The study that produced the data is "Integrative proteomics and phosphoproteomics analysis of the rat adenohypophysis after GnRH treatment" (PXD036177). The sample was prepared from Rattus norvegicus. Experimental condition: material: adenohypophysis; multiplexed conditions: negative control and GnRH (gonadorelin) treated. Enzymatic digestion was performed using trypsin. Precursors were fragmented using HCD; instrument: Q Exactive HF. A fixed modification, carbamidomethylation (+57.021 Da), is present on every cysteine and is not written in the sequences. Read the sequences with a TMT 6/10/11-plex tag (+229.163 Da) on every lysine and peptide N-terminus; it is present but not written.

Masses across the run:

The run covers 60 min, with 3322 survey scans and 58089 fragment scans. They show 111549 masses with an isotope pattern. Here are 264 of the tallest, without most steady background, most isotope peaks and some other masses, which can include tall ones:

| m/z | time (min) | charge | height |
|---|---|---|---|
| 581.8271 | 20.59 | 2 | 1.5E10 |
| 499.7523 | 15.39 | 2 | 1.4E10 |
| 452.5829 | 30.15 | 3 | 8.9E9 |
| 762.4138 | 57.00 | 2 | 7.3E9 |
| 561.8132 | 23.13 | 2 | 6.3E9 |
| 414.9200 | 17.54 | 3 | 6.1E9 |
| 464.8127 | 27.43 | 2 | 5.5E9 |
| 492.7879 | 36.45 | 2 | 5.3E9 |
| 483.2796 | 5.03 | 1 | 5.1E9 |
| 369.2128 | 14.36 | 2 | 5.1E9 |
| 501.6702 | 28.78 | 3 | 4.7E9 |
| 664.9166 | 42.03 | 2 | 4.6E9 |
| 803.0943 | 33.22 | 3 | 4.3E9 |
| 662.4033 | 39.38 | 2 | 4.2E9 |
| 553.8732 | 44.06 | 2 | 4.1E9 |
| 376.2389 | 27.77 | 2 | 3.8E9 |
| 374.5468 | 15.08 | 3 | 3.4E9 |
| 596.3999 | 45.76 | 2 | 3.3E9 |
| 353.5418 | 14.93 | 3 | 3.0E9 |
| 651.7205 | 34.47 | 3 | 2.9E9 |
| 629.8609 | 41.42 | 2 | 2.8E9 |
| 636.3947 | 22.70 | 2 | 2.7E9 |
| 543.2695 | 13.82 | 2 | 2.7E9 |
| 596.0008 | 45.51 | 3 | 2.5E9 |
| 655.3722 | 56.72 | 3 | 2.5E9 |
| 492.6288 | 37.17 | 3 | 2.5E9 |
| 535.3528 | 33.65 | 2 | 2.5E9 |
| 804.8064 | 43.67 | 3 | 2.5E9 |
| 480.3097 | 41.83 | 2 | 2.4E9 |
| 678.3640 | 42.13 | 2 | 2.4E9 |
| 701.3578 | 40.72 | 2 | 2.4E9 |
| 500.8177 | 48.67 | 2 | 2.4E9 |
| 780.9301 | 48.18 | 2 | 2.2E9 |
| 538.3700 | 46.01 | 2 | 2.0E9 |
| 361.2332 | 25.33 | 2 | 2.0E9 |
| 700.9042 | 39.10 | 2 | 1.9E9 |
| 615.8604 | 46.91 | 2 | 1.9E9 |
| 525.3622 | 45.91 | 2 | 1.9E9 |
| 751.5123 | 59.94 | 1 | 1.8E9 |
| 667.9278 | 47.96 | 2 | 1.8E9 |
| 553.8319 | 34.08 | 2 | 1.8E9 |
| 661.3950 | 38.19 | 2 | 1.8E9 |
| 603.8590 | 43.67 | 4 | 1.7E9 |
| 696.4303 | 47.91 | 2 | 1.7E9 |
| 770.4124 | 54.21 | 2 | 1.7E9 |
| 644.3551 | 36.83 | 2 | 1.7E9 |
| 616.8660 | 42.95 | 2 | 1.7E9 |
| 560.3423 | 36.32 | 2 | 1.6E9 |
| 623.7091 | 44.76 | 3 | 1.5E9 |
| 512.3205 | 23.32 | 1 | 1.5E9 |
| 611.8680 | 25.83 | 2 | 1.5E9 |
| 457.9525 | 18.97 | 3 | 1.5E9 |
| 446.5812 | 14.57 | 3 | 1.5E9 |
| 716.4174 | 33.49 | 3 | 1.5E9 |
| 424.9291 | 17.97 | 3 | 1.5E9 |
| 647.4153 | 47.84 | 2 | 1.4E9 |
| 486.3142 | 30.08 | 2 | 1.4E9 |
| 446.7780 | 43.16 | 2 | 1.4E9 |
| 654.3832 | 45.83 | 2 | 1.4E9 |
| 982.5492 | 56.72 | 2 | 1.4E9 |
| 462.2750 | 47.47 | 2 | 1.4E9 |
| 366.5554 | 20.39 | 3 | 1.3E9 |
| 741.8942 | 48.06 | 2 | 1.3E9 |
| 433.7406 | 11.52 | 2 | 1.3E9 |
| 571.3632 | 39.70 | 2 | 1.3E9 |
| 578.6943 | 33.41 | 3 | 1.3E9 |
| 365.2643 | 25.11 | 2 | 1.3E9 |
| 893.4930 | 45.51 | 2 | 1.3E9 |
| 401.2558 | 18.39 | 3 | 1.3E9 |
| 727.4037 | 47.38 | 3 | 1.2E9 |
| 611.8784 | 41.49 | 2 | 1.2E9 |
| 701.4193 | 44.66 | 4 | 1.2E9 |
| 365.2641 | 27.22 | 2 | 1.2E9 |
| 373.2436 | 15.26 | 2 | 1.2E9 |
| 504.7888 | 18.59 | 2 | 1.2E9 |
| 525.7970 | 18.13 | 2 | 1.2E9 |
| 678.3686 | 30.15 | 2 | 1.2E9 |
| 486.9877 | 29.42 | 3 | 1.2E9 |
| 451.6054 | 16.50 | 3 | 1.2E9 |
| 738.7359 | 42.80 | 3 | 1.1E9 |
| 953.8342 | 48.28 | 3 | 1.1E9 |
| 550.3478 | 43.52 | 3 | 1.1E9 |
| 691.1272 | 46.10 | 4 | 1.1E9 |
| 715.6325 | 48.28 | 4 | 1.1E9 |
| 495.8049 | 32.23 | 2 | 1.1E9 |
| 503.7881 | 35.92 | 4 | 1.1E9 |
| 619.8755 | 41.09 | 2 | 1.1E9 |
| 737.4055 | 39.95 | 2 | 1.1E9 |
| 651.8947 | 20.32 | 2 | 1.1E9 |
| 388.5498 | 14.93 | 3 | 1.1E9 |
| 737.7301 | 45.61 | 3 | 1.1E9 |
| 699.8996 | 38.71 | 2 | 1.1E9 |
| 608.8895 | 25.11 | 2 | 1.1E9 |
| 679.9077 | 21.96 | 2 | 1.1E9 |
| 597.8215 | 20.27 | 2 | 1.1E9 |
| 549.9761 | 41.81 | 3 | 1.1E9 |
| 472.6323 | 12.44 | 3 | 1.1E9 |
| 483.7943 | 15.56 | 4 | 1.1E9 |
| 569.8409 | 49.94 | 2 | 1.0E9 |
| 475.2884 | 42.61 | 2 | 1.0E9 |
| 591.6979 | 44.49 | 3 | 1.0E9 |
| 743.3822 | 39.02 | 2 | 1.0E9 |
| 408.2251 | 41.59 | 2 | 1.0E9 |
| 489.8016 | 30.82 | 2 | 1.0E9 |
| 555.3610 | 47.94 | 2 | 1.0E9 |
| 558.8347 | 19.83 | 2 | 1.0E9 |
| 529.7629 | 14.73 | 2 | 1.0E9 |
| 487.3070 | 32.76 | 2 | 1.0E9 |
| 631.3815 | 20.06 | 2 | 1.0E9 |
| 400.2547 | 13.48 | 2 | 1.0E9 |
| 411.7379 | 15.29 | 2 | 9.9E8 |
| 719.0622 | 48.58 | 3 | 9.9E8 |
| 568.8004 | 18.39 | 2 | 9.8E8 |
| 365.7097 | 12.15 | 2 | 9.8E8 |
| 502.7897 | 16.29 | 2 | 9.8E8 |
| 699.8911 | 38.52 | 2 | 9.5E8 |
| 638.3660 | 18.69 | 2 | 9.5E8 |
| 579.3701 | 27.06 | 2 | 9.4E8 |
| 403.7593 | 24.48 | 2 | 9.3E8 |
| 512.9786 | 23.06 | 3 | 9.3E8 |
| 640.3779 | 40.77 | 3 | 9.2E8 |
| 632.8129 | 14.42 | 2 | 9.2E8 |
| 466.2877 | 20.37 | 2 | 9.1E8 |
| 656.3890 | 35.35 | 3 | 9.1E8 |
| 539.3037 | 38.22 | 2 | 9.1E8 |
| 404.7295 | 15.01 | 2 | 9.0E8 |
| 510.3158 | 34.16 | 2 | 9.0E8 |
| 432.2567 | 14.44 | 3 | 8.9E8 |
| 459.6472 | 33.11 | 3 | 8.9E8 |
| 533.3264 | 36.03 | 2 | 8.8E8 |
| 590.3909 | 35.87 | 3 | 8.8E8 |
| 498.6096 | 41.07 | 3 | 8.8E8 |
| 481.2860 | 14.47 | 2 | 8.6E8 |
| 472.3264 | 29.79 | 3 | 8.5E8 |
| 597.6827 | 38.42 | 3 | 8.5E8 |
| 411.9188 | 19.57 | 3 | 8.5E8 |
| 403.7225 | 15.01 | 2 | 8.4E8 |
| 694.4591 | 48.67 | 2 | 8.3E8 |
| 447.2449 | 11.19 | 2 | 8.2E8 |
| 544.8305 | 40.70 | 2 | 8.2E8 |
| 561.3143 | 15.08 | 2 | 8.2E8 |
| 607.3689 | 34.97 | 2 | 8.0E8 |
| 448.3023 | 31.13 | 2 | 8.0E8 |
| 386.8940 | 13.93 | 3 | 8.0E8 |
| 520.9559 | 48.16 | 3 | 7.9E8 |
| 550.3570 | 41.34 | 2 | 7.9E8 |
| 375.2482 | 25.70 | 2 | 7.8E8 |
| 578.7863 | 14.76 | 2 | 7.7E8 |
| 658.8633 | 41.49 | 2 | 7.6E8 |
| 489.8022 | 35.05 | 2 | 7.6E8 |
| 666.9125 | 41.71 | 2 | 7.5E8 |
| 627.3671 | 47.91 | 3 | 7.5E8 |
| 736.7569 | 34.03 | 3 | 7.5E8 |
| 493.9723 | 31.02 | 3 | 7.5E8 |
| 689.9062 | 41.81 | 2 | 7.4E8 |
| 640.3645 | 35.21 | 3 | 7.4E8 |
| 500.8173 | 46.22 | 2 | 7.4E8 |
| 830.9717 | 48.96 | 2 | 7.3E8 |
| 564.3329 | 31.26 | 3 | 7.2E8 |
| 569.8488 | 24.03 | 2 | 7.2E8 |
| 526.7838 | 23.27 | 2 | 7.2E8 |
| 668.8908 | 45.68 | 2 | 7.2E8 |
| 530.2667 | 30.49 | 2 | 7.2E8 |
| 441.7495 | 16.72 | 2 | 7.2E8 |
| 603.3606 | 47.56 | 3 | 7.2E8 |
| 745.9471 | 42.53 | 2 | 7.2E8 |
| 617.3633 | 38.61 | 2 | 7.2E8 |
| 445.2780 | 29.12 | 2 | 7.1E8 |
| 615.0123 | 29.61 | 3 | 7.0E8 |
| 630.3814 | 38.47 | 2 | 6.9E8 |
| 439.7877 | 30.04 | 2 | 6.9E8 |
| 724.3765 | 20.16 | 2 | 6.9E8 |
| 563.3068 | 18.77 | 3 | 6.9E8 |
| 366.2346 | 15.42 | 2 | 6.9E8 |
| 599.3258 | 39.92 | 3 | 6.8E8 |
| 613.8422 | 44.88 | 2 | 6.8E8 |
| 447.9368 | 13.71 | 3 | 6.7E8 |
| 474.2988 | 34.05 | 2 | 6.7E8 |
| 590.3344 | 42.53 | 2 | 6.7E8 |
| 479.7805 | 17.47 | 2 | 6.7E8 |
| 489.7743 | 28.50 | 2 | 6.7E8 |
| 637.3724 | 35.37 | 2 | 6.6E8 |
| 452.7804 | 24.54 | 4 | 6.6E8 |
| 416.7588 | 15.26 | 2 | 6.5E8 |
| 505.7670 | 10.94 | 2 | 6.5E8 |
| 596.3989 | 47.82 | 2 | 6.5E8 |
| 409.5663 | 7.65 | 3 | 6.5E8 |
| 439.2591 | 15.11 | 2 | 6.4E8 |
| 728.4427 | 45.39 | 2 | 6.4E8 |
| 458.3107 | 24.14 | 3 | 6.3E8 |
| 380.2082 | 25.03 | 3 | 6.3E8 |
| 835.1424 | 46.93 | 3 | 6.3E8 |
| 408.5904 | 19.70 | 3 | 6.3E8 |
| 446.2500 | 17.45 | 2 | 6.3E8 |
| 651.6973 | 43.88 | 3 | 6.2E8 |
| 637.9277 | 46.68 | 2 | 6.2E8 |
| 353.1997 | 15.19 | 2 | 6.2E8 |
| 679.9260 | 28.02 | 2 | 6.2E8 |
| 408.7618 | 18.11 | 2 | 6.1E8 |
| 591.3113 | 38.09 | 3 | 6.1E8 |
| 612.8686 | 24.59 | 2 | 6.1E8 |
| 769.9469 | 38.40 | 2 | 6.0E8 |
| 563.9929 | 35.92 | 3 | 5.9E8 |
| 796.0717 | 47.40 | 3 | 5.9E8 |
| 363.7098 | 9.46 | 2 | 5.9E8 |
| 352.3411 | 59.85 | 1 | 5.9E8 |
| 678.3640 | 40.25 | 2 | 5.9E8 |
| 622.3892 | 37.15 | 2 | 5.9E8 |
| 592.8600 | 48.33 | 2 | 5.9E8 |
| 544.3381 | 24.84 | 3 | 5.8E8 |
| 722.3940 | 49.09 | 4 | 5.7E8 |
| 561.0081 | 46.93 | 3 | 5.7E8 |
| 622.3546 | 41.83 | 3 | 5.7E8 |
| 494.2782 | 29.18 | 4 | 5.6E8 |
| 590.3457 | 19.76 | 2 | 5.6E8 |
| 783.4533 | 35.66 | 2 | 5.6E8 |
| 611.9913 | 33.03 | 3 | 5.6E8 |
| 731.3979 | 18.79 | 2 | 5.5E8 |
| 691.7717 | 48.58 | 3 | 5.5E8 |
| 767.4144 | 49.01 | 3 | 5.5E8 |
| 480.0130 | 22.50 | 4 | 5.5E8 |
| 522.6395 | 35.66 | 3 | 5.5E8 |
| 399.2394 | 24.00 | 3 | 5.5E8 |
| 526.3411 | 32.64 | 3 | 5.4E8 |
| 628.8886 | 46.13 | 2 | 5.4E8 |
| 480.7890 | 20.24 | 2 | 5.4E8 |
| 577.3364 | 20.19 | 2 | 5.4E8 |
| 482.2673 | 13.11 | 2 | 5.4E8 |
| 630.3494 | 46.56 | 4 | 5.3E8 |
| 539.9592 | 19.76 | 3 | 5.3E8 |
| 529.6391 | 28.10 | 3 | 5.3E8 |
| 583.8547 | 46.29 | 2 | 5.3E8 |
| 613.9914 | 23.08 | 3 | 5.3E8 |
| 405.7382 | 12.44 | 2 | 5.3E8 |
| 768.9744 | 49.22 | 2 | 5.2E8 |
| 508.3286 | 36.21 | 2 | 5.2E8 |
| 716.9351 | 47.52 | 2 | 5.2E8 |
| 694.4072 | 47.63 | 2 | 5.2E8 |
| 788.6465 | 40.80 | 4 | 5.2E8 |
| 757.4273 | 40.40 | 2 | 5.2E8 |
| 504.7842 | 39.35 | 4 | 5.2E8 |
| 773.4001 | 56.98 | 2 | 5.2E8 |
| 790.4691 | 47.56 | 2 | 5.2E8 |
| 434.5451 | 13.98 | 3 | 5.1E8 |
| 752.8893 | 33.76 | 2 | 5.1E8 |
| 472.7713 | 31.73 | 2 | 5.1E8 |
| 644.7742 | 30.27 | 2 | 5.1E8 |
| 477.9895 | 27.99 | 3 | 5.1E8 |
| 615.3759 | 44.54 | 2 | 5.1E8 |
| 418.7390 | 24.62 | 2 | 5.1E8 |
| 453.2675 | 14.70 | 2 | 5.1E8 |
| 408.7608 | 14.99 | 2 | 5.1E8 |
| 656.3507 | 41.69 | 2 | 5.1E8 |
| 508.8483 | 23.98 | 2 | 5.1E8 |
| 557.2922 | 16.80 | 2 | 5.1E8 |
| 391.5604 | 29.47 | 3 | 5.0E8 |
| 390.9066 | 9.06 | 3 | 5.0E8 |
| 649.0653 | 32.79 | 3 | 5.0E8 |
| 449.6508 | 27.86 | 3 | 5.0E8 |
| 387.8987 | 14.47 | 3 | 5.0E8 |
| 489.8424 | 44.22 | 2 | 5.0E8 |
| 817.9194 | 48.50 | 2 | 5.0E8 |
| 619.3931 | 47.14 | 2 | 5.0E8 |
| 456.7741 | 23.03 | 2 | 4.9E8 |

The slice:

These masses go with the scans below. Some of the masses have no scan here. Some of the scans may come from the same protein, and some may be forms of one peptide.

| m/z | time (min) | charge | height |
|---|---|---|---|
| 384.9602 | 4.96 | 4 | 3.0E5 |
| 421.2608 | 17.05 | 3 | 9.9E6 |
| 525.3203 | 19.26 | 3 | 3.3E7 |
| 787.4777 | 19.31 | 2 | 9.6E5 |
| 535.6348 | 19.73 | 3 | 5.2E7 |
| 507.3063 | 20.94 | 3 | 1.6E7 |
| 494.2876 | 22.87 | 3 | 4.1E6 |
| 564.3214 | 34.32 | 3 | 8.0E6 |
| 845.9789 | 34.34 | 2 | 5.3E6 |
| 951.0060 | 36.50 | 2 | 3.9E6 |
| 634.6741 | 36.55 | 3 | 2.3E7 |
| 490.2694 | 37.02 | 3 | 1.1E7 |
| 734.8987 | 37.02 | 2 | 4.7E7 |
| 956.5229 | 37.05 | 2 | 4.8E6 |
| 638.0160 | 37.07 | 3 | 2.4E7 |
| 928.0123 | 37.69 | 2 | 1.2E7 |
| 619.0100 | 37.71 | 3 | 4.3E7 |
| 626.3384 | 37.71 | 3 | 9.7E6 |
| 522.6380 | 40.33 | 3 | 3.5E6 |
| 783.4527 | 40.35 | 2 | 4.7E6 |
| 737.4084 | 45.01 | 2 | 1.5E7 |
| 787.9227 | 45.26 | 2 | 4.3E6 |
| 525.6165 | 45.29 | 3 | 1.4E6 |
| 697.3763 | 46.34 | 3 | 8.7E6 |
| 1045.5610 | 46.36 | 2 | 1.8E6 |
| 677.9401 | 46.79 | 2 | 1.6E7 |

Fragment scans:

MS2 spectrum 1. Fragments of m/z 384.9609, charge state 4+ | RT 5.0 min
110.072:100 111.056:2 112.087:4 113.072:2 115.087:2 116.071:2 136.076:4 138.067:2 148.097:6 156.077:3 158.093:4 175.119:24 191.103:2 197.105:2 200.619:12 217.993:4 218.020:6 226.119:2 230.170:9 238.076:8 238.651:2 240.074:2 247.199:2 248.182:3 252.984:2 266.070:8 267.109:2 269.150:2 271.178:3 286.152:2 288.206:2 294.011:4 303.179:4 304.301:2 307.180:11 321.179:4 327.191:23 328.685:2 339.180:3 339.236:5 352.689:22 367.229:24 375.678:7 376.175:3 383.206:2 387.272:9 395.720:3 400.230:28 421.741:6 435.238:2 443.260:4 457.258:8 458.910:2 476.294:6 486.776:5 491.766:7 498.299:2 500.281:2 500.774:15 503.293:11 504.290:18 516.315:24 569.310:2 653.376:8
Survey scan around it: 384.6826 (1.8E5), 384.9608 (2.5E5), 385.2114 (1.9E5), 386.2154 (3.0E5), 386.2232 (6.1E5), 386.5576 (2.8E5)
Peak assignments:
| m/z | ion |
|---|---|
| 175.119 | y1 +R |
| 303.179 | y2 +Q |
| 400.230 | y3 +P |
| 200.619 | y3++ |
| 269.150 | y4++ +H |
| 421.741 | b6++ |
| 457.258 | b7++ +A |
| 500.774 | b8++ +S |
| 569.310 | b9++ +H |
| 158.093 | y1-NH3 |
| 286.152 | y2-NH3 |
| 383.206 | y3-NH3 |
| 339.180 | y6-H2O++ |
| 491.766 | b8-H2O++ |
| 226.119 | int(PQ) |
| 110.072 | H immonium |
| 112.087 | R-NH3 immonium |
| 230.170 | cleaved tag |
Putative peptide: REGQAAASHPQR (near certain, 99%)
From: Endoplasmic reticulum metallopeptidase 1 (Ermp1, Q6UPR8)

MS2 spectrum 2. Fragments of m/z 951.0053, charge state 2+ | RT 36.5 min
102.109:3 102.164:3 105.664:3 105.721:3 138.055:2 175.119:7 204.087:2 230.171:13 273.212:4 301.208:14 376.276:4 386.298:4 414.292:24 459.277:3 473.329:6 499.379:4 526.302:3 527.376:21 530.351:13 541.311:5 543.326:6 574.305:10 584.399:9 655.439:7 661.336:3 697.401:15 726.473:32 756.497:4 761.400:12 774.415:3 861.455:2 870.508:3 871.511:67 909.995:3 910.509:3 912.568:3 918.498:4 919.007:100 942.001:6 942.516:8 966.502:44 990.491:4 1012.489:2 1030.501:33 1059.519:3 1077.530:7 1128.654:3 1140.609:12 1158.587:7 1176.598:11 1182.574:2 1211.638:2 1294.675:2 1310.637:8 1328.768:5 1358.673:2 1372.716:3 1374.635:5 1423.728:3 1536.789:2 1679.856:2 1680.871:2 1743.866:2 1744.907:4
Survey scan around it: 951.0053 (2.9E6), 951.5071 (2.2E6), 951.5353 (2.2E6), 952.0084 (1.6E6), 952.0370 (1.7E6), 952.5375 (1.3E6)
Peak assignments:
| m/z | ion |
|---|---|
| 175.119 | y1 +R |
| 543.326 | y5 |
| 761.400 | y7 +AM(ox) |
| 1030.501 | y10 +PGD |
| 1374.635 | y14 |
| 301.208 | b1 +A |
| 414.292 | b2 +L |
| 527.376 | b3 +I |
| 584.399 | b4 +G |
| 655.439 | b5 +A |
| 871.511 | b7 +TD |
| 1140.609 | b10 +PGD |
| 1358.673 | b12 +AM(ox) |
| 526.302 | y5-NH3 |
| 697.401 | y7-CH4SO |
| 966.502 | y10-CH4SO |
| 1012.489 | y10-H2O |
| 1182.574 | y12-CH4SO |
| 1310.637 | y14-CH4SO |
| 1423.728 | y15-CH4SO |
| 273.212 | a1 |
| 386.298 | a2 |
| 499.379 | a3 |
| 919.007 | prec-CH4SO++ |
| 942.001 | prec-H2O++ |
| 230.171 | cleaved tag |
Putative peptide: ALIGATDPGDAM(ox)PGTIR (near certain, 99%)
From: Nucleoside diphosphate kinase (Nme3, A6HCY6)
Probably mixed in: SAADSISESVPVGPK, 2+, precursor 951.54. Ions: y1 376.276, b3 459.277, y2 473.329, y3 530.351, b4 574.305, b5 661.336, y5 726.473, b7 861.455, y7 912.568, b8 990.491, b9 1077.530, y9 1128.654, b10 1176.598, y11 1328.768, b12 1372.716

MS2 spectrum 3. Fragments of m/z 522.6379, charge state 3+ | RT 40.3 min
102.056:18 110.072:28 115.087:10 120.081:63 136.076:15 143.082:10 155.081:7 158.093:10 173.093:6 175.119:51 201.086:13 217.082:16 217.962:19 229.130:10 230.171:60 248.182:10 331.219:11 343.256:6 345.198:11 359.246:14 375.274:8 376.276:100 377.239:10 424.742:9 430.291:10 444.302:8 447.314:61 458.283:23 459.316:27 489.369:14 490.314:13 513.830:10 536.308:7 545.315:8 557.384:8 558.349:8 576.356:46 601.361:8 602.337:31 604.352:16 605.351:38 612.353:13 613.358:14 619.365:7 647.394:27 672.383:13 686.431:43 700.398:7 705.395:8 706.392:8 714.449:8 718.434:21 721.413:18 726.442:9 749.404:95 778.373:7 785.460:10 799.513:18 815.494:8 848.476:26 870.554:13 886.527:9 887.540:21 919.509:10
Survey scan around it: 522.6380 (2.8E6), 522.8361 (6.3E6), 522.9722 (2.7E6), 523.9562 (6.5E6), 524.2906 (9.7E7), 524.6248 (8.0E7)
Peak assignments:
| m/z | ion |
|---|---|
| 376.276 | y1 +K |
| 447.314 | y2 +A |
| 576.356 | y3 +E |
| 647.394 | y4 +A |
| 718.434 | y5 +A |
| 343.256 | b1 +L |
| 430.291 | b2 +S |
| 545.315 | b3 +D |
| 602.337 | b4 +G |
| 749.404 | b5 +F |
| 848.476 | b6 +V |
| 919.509 | b7 +A |
| 359.246 | y1-NH3 |
| 558.349 | y3-H2O |
| 721.413 | a5 |
| 115.087 | int(AA-CO) |
| 143.082 | int(AA) |
| 173.093 | int(AE-CO) |
| 201.086 | int(AE) |
| 102.056 | E immonium |
| 120.081 | F immonium |
| 230.171 | cleaved tag |
Putative peptide: LSDGFVAAEAK (near certain, 99%)
From: RPTOR independent companion of MTOR, complex 2 (Rictor, A0A8I5ZNG4)
Probably mixed in: TLLELAR, 2+, precursor 522.84. Ions: y1 175.119, b2 444.302, b3 557.384, b4 686.431, y6 714.449, b5 799.513, b6 870.554

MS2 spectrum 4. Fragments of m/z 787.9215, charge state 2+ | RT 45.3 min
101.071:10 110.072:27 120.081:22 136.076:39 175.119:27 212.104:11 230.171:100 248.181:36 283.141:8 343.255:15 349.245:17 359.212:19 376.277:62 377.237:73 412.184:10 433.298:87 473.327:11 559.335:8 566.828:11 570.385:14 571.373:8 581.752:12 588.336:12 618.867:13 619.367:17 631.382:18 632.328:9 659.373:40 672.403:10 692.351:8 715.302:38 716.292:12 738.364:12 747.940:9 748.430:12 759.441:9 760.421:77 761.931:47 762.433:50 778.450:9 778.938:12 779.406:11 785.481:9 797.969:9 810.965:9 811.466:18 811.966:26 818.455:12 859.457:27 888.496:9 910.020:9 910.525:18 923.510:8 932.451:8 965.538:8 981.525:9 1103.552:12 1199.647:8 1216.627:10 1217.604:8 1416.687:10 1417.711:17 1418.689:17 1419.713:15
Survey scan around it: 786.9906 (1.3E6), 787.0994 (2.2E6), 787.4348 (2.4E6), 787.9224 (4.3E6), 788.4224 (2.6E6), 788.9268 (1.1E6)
Peak assignments:
| m/z | ion |
|---|---|
| 175.119 | y1 +R |
| 1103.552 | y8 |
| 1216.627 | y9 +I |
| 359.212 | b1 +E |
| 632.328 | b3 +IC |
| 932.451 | b5 +WN |
| 779.406 | prec-NH3++ |
| 101.071 | Q immonium |
| 230.171 | cleaved tag |
Putative peptide: EICWNLQNIR (very likely, 90%)
From: Arsenite-resistance protein 2 (Srrt, A0A8I6AM26)

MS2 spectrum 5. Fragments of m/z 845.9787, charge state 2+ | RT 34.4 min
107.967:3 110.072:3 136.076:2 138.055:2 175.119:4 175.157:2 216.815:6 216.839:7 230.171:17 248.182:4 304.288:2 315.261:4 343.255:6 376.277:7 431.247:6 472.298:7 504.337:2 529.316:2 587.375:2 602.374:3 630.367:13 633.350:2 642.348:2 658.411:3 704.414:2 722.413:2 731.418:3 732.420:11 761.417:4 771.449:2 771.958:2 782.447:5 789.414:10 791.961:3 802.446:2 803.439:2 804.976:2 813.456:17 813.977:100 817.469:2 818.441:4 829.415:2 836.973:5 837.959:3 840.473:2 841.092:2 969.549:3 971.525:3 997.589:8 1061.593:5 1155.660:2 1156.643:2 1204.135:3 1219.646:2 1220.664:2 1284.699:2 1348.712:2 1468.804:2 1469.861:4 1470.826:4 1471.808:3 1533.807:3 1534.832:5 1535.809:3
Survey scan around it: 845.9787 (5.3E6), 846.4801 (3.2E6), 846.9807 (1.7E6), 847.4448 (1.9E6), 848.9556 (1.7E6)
Peak assignments:
| m/z | ion |
|---|---|
| 376.277 | y1 +K |
| 504.337 | y2 +Q |
| 722.413 | y4 +AM(ox) |
| 1061.593 | y7 +PLE |
| 1219.646 | y9 +GT |
| 1348.712 | y10 +E |
| 343.255 | b1 +I |
| 472.298 | b2 +E |
| 529.316 | b3 +G |
| 630.367 | b4 +T |
| 969.549 | b7 +PLE |
| 587.375 | y3-CH4SO |
| 658.411 | y4-CH4SO |
| 997.589 | y7-CH4SO |
| 1155.660 | y9-CH4SO |
| 1284.699 | y10-CH4SO |
| 315.261 | a1 |
| 602.374 | a4 |
| 813.977 | prec-CH4SO++ |
| 836.973 | prec-H2O++ |
| 230.171 | cleaved tag |
Putative peptide: IEGTPLEAM(ox)QK (near certain, 99%)
From: NADH dehydrogenase [ubiquinone] 1 beta subcomplex subunit 3 (Ndufb3l1, M0RA24)

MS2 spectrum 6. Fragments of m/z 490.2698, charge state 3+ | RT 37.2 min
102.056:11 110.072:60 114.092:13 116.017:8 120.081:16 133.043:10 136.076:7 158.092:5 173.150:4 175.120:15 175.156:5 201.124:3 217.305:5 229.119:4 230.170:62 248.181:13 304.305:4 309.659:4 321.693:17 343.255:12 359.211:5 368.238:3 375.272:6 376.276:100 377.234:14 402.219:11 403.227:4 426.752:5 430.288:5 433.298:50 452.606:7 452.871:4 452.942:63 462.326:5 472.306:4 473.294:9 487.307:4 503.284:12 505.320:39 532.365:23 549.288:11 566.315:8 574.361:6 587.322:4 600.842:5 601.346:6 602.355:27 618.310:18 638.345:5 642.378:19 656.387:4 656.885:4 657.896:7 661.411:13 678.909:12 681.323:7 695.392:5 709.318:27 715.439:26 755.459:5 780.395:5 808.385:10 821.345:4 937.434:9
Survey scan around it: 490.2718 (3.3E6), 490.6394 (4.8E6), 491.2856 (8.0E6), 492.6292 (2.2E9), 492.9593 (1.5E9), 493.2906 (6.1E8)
Peak assignments:
| m/z | ion |
|---|---|
| 376.276 | y1 +K |
| 433.298 | y2 +G |
| 532.365 | y3 +V |
| 661.411 | y4 +E |
| 402.219 | b2 +GD |
| 549.288 | b3 +F |
| 709.318 | b4 +C |
| 808.385 | b5 +V |
| 937.434 | b6 +E |
| 681.323 | a4 |
| 780.395 | a5 |
| 102.056 | E immonium |
| 120.081 | F immonium |
| 133.043 | C(cam) immonium |
| 230.170 | cleaved tag |
Putative peptide: GDFCVEVGK (near certain, 99%)
From: Nucleoside diphosphate kinase (Nme3, A6HCY6)

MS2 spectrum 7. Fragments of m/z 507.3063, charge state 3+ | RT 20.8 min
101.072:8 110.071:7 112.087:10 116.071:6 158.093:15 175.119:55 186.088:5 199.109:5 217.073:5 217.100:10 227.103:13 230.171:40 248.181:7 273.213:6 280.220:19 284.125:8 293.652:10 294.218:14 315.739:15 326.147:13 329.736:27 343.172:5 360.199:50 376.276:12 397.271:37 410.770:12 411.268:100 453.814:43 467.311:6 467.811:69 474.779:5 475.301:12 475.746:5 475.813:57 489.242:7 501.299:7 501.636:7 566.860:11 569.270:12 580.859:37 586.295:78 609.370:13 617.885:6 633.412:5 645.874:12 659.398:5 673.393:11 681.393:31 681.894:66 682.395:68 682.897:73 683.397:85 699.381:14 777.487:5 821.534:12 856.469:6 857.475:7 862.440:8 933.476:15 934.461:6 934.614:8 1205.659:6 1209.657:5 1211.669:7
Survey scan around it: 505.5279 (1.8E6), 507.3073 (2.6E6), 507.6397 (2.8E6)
Peak assignments:
| m/z | ion |
|---|---|
| 175.119 | y1 +R |
| 586.295 | y4 +TYF |
| 293.652 | y4++ |
| 699.381 | y5 +L |
| 862.440 | y6 +Y |
| 933.476 | y7 +A |
| 294.218 | b1++ +K |
| 329.736 | b2++ +A |
| 821.534 | b3 +Y |
| 411.268 | b3++ |
| 934.614 | b4 +L |
| 467.811 | b4++ |
| 673.393 | b7++ +TYF |
| 158.093 | y1-NH3 |
| 569.270 | y4-NH3 |
| 501.299 | prec-H2O+++ |
| 501.636 | prec-NH3+++ |
| 112.087 | R-NH3 immonium |
| 230.171 | cleaved tag |
Putative peptide: KAYLTYFR (very likely, 95%)
From: Protein-L-isoaspartate O-methyltransferase domain-containing protein 1 (Pcmtd1, A0A8I5YBY9)

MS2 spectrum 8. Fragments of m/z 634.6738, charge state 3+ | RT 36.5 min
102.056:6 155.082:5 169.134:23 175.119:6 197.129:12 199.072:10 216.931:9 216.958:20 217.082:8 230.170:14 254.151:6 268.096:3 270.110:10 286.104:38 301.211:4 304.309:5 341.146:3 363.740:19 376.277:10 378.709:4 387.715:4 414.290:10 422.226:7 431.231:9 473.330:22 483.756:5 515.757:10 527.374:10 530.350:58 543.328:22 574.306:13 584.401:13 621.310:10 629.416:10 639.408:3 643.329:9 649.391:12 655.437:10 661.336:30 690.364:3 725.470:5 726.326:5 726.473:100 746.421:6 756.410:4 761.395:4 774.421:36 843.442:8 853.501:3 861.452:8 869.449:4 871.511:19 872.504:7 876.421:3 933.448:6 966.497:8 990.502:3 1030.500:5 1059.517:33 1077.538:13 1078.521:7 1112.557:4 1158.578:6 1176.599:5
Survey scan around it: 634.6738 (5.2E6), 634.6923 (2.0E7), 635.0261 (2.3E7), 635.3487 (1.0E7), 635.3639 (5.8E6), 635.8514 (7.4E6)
Peak assignments:
| m/z | ion |
|---|---|
| 175.119 | y1 +R |
| 543.328 | y5 |
| 690.364 | y6 +M(ox) |
| 761.395 | y7 +A |
| 876.421 | y8 +D |
| 933.448 | y9 +G |
| 1030.500 | y10 +P |
| 515.757 | y10++ |
| 301.211 | b1 +A |
| 414.290 | b2 +L |
| 527.374 | b3 +I |
| 584.401 | b4 +G |
| 655.437 | b5 +A |
| 871.511 | b7 +TD |
| 869.449 | y9-CH4SO |
| 966.497 | y10-CH4SO |
| 483.756 | y10-CH4SO++ |
| 853.501 | b7-H2O |
| 230.170 | cleaved tag |
Putative peptide: ALIGATDPGDAM(ox)PGTIR with an M+1 precursor (near certain, 98%)
From: Nucleoside diphosphate kinase (Nme3, A6HCY6)

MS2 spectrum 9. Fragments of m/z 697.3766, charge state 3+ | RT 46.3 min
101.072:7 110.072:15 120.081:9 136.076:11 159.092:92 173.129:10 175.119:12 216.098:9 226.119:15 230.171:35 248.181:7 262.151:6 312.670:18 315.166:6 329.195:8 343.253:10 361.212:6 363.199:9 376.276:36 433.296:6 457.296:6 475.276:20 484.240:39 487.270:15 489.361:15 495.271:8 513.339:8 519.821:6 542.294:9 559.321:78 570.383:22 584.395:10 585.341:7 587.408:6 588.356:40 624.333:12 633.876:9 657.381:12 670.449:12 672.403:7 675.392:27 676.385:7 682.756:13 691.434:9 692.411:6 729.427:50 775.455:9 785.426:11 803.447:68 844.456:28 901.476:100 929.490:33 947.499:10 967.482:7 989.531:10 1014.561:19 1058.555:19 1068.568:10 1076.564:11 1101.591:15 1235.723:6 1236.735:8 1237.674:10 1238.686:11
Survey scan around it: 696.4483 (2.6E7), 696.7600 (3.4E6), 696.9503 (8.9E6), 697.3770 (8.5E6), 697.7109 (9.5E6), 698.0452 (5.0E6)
Peak assignments:
| m/z | ion |
|---|---|
| 175.119 | y1 +R |
| 262.151 | y2 +S |
| 363.199 | y3 +T |
| 559.321 | y5 +PV |
| 672.403 | y6 +I |
| 729.427 | y7 +G |
| 844.456 | y8 +N(deam) |
| 901.476 | y9 +G |
| 1014.561 | y10 +L |
| 1101.591 | y11 +S |
| 475.276 | b3 +GST |
| 588.356 | b4 +L |
| 675.392 | b5 +S |
| 803.447 | b6 +Q |
| 989.531 | b7 +W |
| 1076.564 | b8 +S |
| 542.294 | y5-NH3 |
| 657.381 | b5-H2O |
| 1058.555 | b8-H2O |
| 775.455 | a6 |
| 216.098 | int(SQ) |
| 101.072 | Q immonium |
| 159.092 | W immonium |
| 230.171 | cleaved tag |
Putative peptide: GSTLSQWSLGN(deam)GIPVTSR (near certain, 99%)
From: Endoplasmic reticulum metallopeptidase 1 (Ermp1, Q6UPR8)

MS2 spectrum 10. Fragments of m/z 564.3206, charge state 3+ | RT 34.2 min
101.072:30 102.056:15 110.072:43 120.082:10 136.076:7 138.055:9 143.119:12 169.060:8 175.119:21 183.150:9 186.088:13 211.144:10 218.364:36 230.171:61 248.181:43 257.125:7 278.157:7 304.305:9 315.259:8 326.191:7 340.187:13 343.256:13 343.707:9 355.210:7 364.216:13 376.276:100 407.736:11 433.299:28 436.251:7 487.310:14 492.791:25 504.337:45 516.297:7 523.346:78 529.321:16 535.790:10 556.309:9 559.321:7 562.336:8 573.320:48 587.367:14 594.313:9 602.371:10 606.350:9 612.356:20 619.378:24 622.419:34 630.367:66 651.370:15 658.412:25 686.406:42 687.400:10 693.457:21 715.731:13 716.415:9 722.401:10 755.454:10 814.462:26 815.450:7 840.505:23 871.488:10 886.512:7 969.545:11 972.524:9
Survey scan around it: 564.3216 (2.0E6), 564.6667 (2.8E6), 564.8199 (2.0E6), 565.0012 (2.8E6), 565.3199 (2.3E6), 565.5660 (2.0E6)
The same neutral mass as scan 5, in a different charge state and at about the same time. The peaks in common include that scan's b1, b3, b4, b7, y1, y2 and y4.
Peak assignments:
| m/z | ion |
|---|---|
| 376.276 | y1 +K |
| 504.337 | y2 +Q |
| 651.370 | y3 +M(ox) |
| 326.191 | y3++ |
| 722.401 | y4 +A |
| 343.256 | b1 +I |
| 529.321 | b3 +EG |
| 630.367 | b4 +T |
| 840.505 | b6 +PL |
| 969.545 | b7 +E |
| 487.310 | y2-NH3 |
| 658.412 | y4-CH4SO |
| 612.356 | b4-H2O |
| 315.259 | a1 |
| 602.371 | a4 |
| 340.187 | int(PLE) |
| 101.072 | Q immonium |
| 102.056 | E immonium |
| 230.171 | cleaved tag |
Putative peptide: IEGTPLEAM(ox)QK (near certain, 99%)
From: NADH dehydrogenase [ubiquinone] 1 beta subcomplex subunit 3 (Ndufb3l1, M0RA24)

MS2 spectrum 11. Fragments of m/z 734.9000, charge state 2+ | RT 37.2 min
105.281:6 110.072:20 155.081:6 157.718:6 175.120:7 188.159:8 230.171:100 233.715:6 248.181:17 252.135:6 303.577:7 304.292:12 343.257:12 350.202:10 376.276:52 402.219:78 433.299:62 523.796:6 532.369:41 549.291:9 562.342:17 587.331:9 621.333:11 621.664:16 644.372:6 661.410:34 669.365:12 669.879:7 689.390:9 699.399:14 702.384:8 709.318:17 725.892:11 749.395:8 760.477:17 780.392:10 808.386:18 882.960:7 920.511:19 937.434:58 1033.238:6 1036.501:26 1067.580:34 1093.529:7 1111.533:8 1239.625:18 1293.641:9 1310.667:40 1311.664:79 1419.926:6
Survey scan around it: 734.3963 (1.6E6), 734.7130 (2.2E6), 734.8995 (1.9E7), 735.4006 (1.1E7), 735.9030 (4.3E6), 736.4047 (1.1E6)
The same neutral mass as scan 6, at another charge and at about the same time. Recurring here: that scan's b3, b4, b5, b6, y1, y2, y3 and y4.
Peak assignments:
| m/z | ion |
|---|---|
| 376.276 | y1 +K |
| 433.299 | y2 +G |
| 532.369 | y3 +V |
| 661.410 | y4 +E |
| 760.477 | y5 +V |
| 920.511 | y6 +C |
| 1067.580 | y7 +F |
| 402.219 | b2 +GD |
| 549.291 | b3 +F |
| 709.318 | b4 +C |
| 808.386 | b5 +V |
| 937.434 | b6 +E |
| 1036.501 | b7 +V |
| 1093.529 | b8 +G |
| 780.392 | a5 |
| 725.892 | prec-H2O++ |
| 230.171 | cleaved tag |
Putative peptide: GDFCVEVGK (near certain, 99%)
From: Nucleoside diphosphate kinase (Nme3, A6HCY6)

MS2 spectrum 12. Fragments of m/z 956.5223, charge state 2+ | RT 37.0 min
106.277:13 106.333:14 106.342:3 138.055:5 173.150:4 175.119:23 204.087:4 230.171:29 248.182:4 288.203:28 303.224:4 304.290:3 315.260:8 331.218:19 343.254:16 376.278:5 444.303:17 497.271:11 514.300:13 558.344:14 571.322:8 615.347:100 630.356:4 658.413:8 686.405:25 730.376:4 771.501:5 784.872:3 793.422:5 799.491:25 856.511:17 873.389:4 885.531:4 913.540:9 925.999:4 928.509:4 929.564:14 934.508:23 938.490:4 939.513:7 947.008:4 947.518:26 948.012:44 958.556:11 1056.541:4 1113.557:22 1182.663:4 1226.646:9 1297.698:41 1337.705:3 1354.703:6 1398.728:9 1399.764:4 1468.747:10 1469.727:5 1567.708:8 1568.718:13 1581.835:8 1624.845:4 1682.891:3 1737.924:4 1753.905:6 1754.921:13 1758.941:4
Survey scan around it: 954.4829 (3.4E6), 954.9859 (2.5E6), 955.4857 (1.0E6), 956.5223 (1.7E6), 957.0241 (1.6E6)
Peak assignments:
| m/z | ion |
|---|---|
| 175.119 | y1 +R |
| 288.203 | y2 +L |
| 514.300 | y4 +PE |
| 615.347 | y5 +T |
| 730.376 | y6 +D |
| 1056.541 | y9 +TPQ |
| 1113.557 | y10 +G |
| 1226.646 | y11 +L |
| 1354.703 | y12 +Q |
| 1468.747 | y13 +N |
| 1581.835 | y14 +L |
| 331.218 | b1 +T |
| 444.303 | b2 +L |
| 558.344 | b3 +N |
| 686.405 | b4 +Q |
| 799.491 | b5 +L |
| 856.511 | b6 +G |
| 1182.663 | b9 +TPQ |
| 1297.698 | b10 +D |
| 1624.845 | b13 +TPE |
| 1737.924 | b14 +L |
| 497.271 | y4-NH3 |
| 303.224 | a1 |
| 658.413 | a4 |
| 947.518 | prec-H2O++ |
| 948.012 | prec-NH3++ |
| 230.171 | cleaved tag |
Putative peptide: TLNQLGTPQDTPELR (near certain, 99%)
From: Syntaxin-7 (Stx7, O70257)

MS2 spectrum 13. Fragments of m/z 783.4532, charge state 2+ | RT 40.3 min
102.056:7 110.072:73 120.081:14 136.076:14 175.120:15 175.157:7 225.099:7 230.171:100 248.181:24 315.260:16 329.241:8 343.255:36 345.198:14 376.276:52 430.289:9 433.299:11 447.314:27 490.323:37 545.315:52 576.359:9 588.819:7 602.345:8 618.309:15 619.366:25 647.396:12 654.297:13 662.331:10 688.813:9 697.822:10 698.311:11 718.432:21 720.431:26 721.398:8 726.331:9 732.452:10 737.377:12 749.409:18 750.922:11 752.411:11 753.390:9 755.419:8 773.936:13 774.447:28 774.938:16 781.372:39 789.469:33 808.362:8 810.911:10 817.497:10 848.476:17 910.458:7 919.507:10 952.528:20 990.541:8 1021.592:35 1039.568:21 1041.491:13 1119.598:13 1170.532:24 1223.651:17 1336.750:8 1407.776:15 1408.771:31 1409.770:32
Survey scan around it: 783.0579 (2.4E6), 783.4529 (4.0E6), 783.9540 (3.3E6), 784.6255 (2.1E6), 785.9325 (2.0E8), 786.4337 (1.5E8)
The same neutral mass as scan 3, at another charge and at about the same time. The peaks in common include scan 3's b5, b6, b7, y1, y2, y3, y4 and y5.
Peak assignments:
| m/z | ion |
|---|---|
| 376.276 | y1 +K |
| 447.314 | y2 +A |
| 576.359 | y3 +E |
| 647.396 | y4 +A |
| 718.432 | y5 +A |
| 817.497 | y6 +V |
| 1021.592 | y8 +GF |
| 1223.651 | y10 +SD |
| 343.255 | b1 +L |
| 430.289 | b2 +S |
| 545.315 | b3 +D |
| 602.345 | b4 +G |
| 749.409 | b5 +F |
| 848.476 | b6 +V |
| 919.507 | b7 +A |
| 990.541 | b8 +A |
| 1119.598 | b9 +E |
| 315.260 | a1 |
| 774.447 | prec-H2O++ |
| 774.938 | prec-NH3++ |
| 102.056 | E immonium |
| 120.081 | F immonium |
| 230.171 | cleaved tag |
Putative peptide: LSDGFVAAEAK (near certain, 99%)
From: RPTOR independent companion of MTOR, complex 2 (Rictor, A0A8I5ZNG4)

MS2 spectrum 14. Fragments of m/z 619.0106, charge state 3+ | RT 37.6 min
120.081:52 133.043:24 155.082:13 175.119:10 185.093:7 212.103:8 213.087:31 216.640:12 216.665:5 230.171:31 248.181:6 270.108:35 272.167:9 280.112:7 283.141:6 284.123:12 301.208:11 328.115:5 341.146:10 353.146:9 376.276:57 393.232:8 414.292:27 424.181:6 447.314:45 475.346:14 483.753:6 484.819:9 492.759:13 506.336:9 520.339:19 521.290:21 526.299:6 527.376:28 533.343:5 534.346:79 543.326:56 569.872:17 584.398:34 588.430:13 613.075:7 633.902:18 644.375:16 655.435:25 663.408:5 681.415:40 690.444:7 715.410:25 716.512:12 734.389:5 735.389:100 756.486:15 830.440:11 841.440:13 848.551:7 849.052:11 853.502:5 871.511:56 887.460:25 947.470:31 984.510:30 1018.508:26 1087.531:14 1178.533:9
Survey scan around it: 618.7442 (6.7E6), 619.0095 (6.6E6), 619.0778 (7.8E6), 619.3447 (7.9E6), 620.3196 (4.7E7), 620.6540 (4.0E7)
Peak assignments:
| m/z | ion |
|---|---|
| 175.119 | y1 +R |
| 543.326 | y5 |
| 272.167 | y5++ |
| 644.375 | y6 +T |
| 715.410 | y7 +A |
| 830.440 | y8 +D |
| 887.460 | y9 +G |
| 984.510 | y10 +P |
| 492.759 | y10++ |
| 301.208 | b1 +A |
| 414.292 | b2 +L |
| 527.376 | b3 +I |
| 584.398 | b4 +G |
| 655.435 | b5 +A |
| 756.486 | b6 +T |
| 871.511 | b7 +D |
| 526.299 | y5-NH3 |
| 483.753 | y10-H2O++ |
| 853.502 | b7-H2O |
| 270.108 | int(DPG) |
| 341.146 | int(PGDA) |
| 230.171 | cleaved tag |
Putative peptide: ALIGATDPGDATPGTIR (near certain, 99%)
From: a variant or close relative of Nucleoside diphosphate kinase (Nme3, A6HCY6)

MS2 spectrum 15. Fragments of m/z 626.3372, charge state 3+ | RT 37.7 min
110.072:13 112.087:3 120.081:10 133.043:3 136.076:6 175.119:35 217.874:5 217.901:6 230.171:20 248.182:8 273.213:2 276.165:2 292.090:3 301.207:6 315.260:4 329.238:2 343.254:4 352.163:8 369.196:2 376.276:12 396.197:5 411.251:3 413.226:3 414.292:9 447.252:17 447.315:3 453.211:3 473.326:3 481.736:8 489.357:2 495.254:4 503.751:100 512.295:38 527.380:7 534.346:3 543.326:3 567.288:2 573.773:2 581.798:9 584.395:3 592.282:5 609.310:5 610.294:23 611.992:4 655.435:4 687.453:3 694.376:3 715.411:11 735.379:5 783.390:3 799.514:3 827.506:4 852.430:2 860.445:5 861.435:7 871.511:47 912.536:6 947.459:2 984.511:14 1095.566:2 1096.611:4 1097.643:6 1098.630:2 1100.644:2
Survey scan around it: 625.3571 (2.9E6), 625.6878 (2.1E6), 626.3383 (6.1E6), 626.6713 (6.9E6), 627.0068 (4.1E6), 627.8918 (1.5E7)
Compared with scan 14, the neutral mass is about 21.98 Da heavier. The peaks in common include that scan's b2, b3, b4, b5, b7, y1, y5 and y7. Moved by the same mass, divided by the ion's charge: scan 14's y10++ to 503.751.
Peak assignments:
| m/z | ion |
|---|---|
| 175.119 | y1 +R |
| 543.326 | y5 |
| 715.411 | y7 +AT |
| 503.751 | y10++ +PGD(na) |
| 301.207 | b1 +A |
| 414.292 | b2 +L |
| 527.380 | b3 +I |
| 584.395 | b4 +G |
| 655.435 | b5 +A |
| 871.511 | b7 +TD |
| 273.213 | a1 |
| 292.090 | int(PGD(na)) |
| 112.087 | R-NH3 immonium |
| 230.171 | cleaved tag |
Putative peptide: ALIGATDPGDATPGTIR, carrying a sodium ion in place of a proton (+21.982 Da) at an undetermined site (very likely, 90%)
From: a variant or close relative of Nucleoside diphosphate kinase (Nme3, A6HCY6)

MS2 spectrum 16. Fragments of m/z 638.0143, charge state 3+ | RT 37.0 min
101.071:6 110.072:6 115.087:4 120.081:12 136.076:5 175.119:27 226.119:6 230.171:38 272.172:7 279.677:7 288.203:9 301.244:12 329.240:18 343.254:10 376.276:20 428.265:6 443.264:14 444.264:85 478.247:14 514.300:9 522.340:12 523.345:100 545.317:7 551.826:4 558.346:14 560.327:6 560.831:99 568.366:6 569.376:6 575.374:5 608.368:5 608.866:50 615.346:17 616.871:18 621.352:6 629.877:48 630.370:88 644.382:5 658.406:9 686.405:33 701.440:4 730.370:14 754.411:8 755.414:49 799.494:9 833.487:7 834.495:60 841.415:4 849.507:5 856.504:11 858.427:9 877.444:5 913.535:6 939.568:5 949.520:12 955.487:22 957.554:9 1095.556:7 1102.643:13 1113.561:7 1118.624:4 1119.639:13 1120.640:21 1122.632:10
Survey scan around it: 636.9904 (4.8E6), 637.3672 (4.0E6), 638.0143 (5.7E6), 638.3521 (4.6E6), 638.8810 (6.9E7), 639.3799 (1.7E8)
The same neutral mass as scan 12, in a different charge state and at about the same time. Shared peaks include scan 12's b5, b6, y1, y2, y4, y5, y6 and y10.
Peak assignments:
| m/z | ion |
|---|---|
| 175.119 | y1 +R |
| 288.203 | y2 +L |
| 514.300 | y4 +PE |
| 615.346 | y5 +T |
| 730.370 | y6 +D |
| 858.427 | y7 +Q |
| 955.487 | y8 +P |
| 478.247 | y8++ |
| 1113.561 | y10 +GT |
| 558.346 | b3 +TLN |
| 686.405 | b4 +Q |
| 799.494 | b5 +L |
| 856.504 | b6 +G |
| 957.554 | b7 +T |
| 841.415 | y7-NH3 |
| 1095.556 | y10-H2O |
| 658.406 | a4 |
| 101.071 | Q immonium |
| 230.171 | cleaved tag |
Putative peptide: TLNQLGTPQDTPELR (very likely, 90%)
From: Syntaxin-7 (Stx7, O70257)

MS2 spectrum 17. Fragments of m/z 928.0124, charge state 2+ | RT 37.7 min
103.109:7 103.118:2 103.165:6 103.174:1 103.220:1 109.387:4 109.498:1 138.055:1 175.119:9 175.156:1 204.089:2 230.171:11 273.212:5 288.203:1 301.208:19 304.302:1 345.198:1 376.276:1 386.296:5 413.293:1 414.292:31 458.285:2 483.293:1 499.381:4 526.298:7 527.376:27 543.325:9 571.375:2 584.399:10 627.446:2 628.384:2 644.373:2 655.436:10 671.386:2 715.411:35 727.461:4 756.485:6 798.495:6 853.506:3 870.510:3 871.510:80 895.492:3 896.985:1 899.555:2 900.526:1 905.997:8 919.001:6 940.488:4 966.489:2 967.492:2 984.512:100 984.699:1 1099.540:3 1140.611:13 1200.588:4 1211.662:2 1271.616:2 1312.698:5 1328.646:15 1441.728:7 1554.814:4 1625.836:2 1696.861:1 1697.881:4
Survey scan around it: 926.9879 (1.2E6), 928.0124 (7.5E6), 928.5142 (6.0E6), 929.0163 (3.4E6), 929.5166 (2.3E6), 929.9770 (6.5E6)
Same neutral mass as scan 14, in a different charge state and at about the same time. Recurring here: that scan's b5, b6, b7, y1, y5, y6, y7 and y10.
Peak assignments:
| m/z | ion |
|---|---|
| 175.119 | y1 +R |
| 288.203 | y2 +I |
| 543.325 | y5 +PGT |
| 644.373 | y6 +T |
| 715.411 | y7 +A |
| 984.512 | y10 +PGD |
| 1099.540 | y11 +D |
| 1200.588 | y12 +T |
| 1271.616 | y13 +A |
| 1328.646 | y14 +G |
| 1441.728 | y15 +I |
| 1554.814 | y16 +L |
| 301.208 | b1 +A |
| 414.292 | b2 +L |
| 527.376 | b3 +I |
| 584.399 | b4 +G |
| 655.436 | b5 +A |
| 756.485 | b6 +T |
| 871.510 | b7 +D |
| 1140.611 | b10 +PGD |
| 1312.698 | b12 +AT |
| 526.298 | y5-NH3 |
| 967.492 | y10-NH3 |
| 853.506 | b7-H2O |
| 273.212 | a1 |
| 386.296 | a2 |
| 499.381 | a3 |
| 919.001 | prec-H2O++ |
| 230.171 | cleaved tag |
Putative peptide: ALIGATDPGDATPGTIR (near certain, 99%)
From: a variant or close relative of Nucleoside diphosphate kinase (Nme3, A6HCY6)

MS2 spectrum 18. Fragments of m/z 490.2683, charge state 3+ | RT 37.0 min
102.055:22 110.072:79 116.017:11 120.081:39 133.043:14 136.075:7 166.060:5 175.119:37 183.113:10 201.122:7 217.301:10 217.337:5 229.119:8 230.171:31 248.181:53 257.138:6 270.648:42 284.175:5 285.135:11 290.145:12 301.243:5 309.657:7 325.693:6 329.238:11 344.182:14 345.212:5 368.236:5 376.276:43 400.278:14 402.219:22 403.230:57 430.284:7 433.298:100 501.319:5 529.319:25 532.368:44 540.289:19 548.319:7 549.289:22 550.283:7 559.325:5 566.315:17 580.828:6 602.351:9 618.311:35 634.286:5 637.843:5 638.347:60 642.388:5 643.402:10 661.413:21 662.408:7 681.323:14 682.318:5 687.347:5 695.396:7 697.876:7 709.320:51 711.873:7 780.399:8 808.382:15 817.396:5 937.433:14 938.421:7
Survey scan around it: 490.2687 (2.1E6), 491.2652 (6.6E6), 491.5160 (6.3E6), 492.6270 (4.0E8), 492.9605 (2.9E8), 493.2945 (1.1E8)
Same neutral mass as scan 11, at another charge and at about the same time. Shared peaks include scan 11's b3, b4, b5, b6, y1, y2, y3 and y4.
Peak assignments:
| m/z | ion |
|---|---|
| 376.276 | y1 +K |
| 433.298 | y2 +G |
| 532.368 | y3 +V |
| 661.413 | y4 +E |
| 402.219 | b2 +GD |
| 549.289 | b3 +F |
| 709.320 | b4 +C |
| 808.382 | b5 +V |
| 937.433 | b6 +E |
| 643.402 | y4-H2O |
| 681.323 | a4 |
| 780.399 | a5 |
| 102.055 | E immonium |
| 120.081 | F immonium |
| 133.043 | C(cam) immonium |
| 230.171 | cleaved tag |
Putative peptide: GDFCVEVGK (near certain, 99%)
From: Nucleoside diphosphate kinase (Nme3, A6HCY6)

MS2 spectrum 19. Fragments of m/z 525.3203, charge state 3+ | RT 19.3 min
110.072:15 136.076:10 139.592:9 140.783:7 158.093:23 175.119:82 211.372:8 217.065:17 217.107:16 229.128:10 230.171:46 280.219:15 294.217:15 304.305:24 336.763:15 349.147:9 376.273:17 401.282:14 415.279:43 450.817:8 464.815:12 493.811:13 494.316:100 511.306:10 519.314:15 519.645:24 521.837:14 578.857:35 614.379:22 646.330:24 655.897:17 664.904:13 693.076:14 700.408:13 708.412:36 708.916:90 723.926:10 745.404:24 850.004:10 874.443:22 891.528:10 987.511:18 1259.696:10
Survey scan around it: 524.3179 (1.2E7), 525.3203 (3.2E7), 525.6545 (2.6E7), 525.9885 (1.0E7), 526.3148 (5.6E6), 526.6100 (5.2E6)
Peak assignments:
| m/z | ion |
|---|---|
| 175.119 | y1 +R |
| 646.330 | y6 |
| 745.404 | y7 +V |
| 874.443 | y8 +E |
| 987.511 | y9 +I |
| 294.217 | b1++ +K |
| 415.279 | b3++ +IE |
| 464.815 | b4++ +V |
| 521.837 | b5++ +N |
| 578.857 | b6++ +N |
| 614.379 | b7++ +A |
| 664.904 | b8++ +T |
| 700.408 | b9++ +A |
| 158.093 | y1-NH3 |
| 229.128 | y2-NH3 |
| 655.897 | b8-H2O++ |
| 519.314 | prec-H2O+++ |
| 519.645 | prec-NH3+++ |
| 230.171 | cleaved tag |
Putative peptide: KIEVNNATAR (near certain, 99%)
From: RNA binding protein fox-1 homolog 2 (Rbfox2, A1A5R1)

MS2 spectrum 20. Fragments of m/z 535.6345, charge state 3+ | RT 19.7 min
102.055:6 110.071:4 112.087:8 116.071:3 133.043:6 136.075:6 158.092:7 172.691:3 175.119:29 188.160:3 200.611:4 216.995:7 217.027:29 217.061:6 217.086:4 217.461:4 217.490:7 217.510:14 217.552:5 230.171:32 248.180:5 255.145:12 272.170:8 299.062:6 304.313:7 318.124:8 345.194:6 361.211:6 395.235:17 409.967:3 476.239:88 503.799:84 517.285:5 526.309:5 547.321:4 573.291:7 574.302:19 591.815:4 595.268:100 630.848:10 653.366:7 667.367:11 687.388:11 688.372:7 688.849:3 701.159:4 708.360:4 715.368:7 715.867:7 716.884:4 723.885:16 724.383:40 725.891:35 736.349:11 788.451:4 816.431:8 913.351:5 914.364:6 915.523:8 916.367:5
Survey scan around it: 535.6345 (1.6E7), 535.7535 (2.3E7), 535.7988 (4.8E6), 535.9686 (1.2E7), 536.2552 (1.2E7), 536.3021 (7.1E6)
Peak assignments:
| m/z | ion |
|---|---|
| 175.119 | y1 +R |
| 272.170 | y2 +P |
| 395.235 | y4++ +CK |
| 630.848 | y9++ |
| 345.194 | b1 +D |
| 517.285 | b3 +TA |
| 574.302 | b4 +G |
| 687.388 | b5 +L |
| 816.431 | b6 +E |
| 667.367 | b8++ +CK |
| 158.092 | y1-NH3 |
| 255.145 | y2-NH3 |
| 102.055 | E immonium |
| 112.087 | R-NH3 immonium |
| 133.043 | C(cam) immonium |
| 230.171 | cleaved tag |
Putative peptide: DTAGLECKPR (near certain, 99%)
From: Arsenite-resistance protein 2 (Srrt, A0A8I6AM26)

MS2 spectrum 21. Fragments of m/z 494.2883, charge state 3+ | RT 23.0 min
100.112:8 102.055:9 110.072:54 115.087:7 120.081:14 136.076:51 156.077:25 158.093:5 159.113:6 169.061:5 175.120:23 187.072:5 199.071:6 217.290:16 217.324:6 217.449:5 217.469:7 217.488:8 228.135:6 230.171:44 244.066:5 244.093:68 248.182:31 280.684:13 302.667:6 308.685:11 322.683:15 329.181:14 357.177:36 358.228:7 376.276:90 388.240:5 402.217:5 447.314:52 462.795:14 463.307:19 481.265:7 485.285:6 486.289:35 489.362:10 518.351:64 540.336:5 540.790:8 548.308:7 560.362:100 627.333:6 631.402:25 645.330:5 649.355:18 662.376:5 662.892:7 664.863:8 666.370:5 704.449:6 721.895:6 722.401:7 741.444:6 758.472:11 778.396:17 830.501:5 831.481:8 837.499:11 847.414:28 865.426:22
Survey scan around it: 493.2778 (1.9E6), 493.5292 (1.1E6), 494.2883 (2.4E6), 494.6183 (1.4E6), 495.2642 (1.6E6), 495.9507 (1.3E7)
Peak assignments:
| m/z | ion |
|---|---|
| 175.120 | y1 +R |
| 837.499 | y7 |
| 322.683 | b3++ +REE |
| 540.790 | b7++ |
| 158.093 | y1-NH3 |
| 627.333 | b3-NH3 |
| 102.055 | E immonium |
| 230.171 | cleaved tag |
Putative peptide: REEPPQNLLR (very likely, 85%); alternatively anything else (long shot, 15%)
From: Protein-L-isoaspartate O-methyltransferase domain-containing protein 1 (Pcmtd1, A0A8I5YBY9)

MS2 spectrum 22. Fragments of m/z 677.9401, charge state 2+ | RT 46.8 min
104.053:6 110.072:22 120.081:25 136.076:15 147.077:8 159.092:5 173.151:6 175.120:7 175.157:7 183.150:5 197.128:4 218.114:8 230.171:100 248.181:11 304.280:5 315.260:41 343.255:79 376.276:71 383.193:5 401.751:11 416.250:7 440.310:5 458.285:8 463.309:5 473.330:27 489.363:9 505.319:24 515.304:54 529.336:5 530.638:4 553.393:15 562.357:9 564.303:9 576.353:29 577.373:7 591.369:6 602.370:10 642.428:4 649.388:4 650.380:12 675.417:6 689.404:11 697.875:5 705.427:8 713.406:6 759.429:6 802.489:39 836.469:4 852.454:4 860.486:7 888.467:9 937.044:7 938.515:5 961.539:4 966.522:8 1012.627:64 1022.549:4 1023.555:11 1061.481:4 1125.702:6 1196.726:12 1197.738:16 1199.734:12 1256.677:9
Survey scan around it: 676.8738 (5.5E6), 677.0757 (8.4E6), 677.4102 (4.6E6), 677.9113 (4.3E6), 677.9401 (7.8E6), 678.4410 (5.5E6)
Peak assignments:
| m/z | ion |
|---|---|
| 376.276 | y1 +K |
| 489.363 | y2 +L |
| 705.427 | y4 +ES |
| 802.489 | y5 +P |
| 401.751 | y5++ |
| 458.285 | y6++ +L |
| 1012.627 | y7 +P |
| 343.255 | b1 +L |
| 440.310 | b2 +P |
| 553.393 | b3 +L |
| 315.260 | a1 |
| 230.171 | cleaved tag |
Putative peptide: LPLPESLK (near certain, 99%)
From: Protein-L-isoaspartate O-methyltransferase domain-containing protein 1 (Pcmtd1, A0A8I5YBY9)

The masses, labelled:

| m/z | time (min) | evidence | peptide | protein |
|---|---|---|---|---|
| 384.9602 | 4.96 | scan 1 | REGQAAASHPQR | Ermp1 |
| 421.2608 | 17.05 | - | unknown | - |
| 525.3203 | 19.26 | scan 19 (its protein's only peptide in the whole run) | KIEVNNATAR | Rbfox2 (rests on one peptide) |
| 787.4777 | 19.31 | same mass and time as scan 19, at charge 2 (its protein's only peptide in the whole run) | KIEVNNATAR | Rbfox2 (rests on one peptide) |
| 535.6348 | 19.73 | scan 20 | DTAGLECKPR | Srrt |
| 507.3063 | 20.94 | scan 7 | KAYLTYFR | Pcmtd1 |
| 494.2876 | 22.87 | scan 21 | REEPPQNLLR | Pcmtd1 |
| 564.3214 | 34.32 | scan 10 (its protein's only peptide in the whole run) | IEGTPLEAM(ox)QK | Ndufb3l1 (rests on one peptide) |
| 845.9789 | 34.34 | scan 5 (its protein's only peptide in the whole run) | IEGTPLEAM(ox)QK | Ndufb3l1 (rests on one peptide) |
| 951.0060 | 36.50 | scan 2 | ALIGATDPGDAM(ox)PGTIR | Nme3 |
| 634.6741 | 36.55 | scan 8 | ALIGATDPGDAM(ox)PGTIR with an M+1 precursor | Nme3 |
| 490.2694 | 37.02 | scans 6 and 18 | GDFCVEVGK | Nme3 |
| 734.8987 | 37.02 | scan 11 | GDFCVEVGK | Nme3 |
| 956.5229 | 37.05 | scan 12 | TLNQLGTPQDTPELR | Stx7 |
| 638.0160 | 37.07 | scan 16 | TLNQLGTPQDTPELR | Stx7 |
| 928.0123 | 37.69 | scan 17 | ALIGATDPGDATPGTIR | a variant or close relative of Nme3 |
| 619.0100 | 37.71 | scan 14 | ALIGATDPGDATPGTIR | a variant or close relative of Nme3 |
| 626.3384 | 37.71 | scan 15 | ALIGATDPGDATPGTIR, carrying a sodium ion in place of a proton (+21.982 Da) at an undetermined site | a variant or close relative of Nme3 |
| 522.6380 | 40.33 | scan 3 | LSDGFVAAEAK | Rictor |
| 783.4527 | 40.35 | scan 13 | LSDGFVAAEAK | Rictor |
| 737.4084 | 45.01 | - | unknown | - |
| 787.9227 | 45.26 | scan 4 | EICWNLQNIR | Srrt |
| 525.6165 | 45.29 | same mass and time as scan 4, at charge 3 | EICWNLQNIR | Srrt |
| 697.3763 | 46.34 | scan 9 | GSTLSQWSLGN(deam)GIPVTSR | Ermp1 |
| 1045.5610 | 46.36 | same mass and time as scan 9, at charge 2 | GSTLSQWSLGN(deam)GIPVTSR | Ermp1 |
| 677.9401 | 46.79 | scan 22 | LPLPESLK | Pcmtd1 |

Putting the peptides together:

- Scans 1 and 9: 2 peptides of Endoplasmic reticulum metallopeptidase 1 (Ermp1, Q6UPR8). These scans cover residues 20-31 and 803-820 of its 898 residues.
- Scans 2, 6, 8, 11, 14, 15, 17 and 18: 3 peptides of Nucleoside diphosphate kinase (Nme3, A6HCY6) or of its close relatives.
- Scans 4 and 20: 2 peptides of Arsenite-resistance protein 2 (Srrt, A0A8I6AM26). These scans cover residues 405-414 and 476-485 of its 874 residues.
- Scans 7, 21 and 22: 3 peptides of Protein-L-isoaspartate O-methyltransferase domain-containing protein 1 (Pcmtd1, A0A8I5YBY9). These scans cover residues 333-342 and 348-362 of its 364 residues.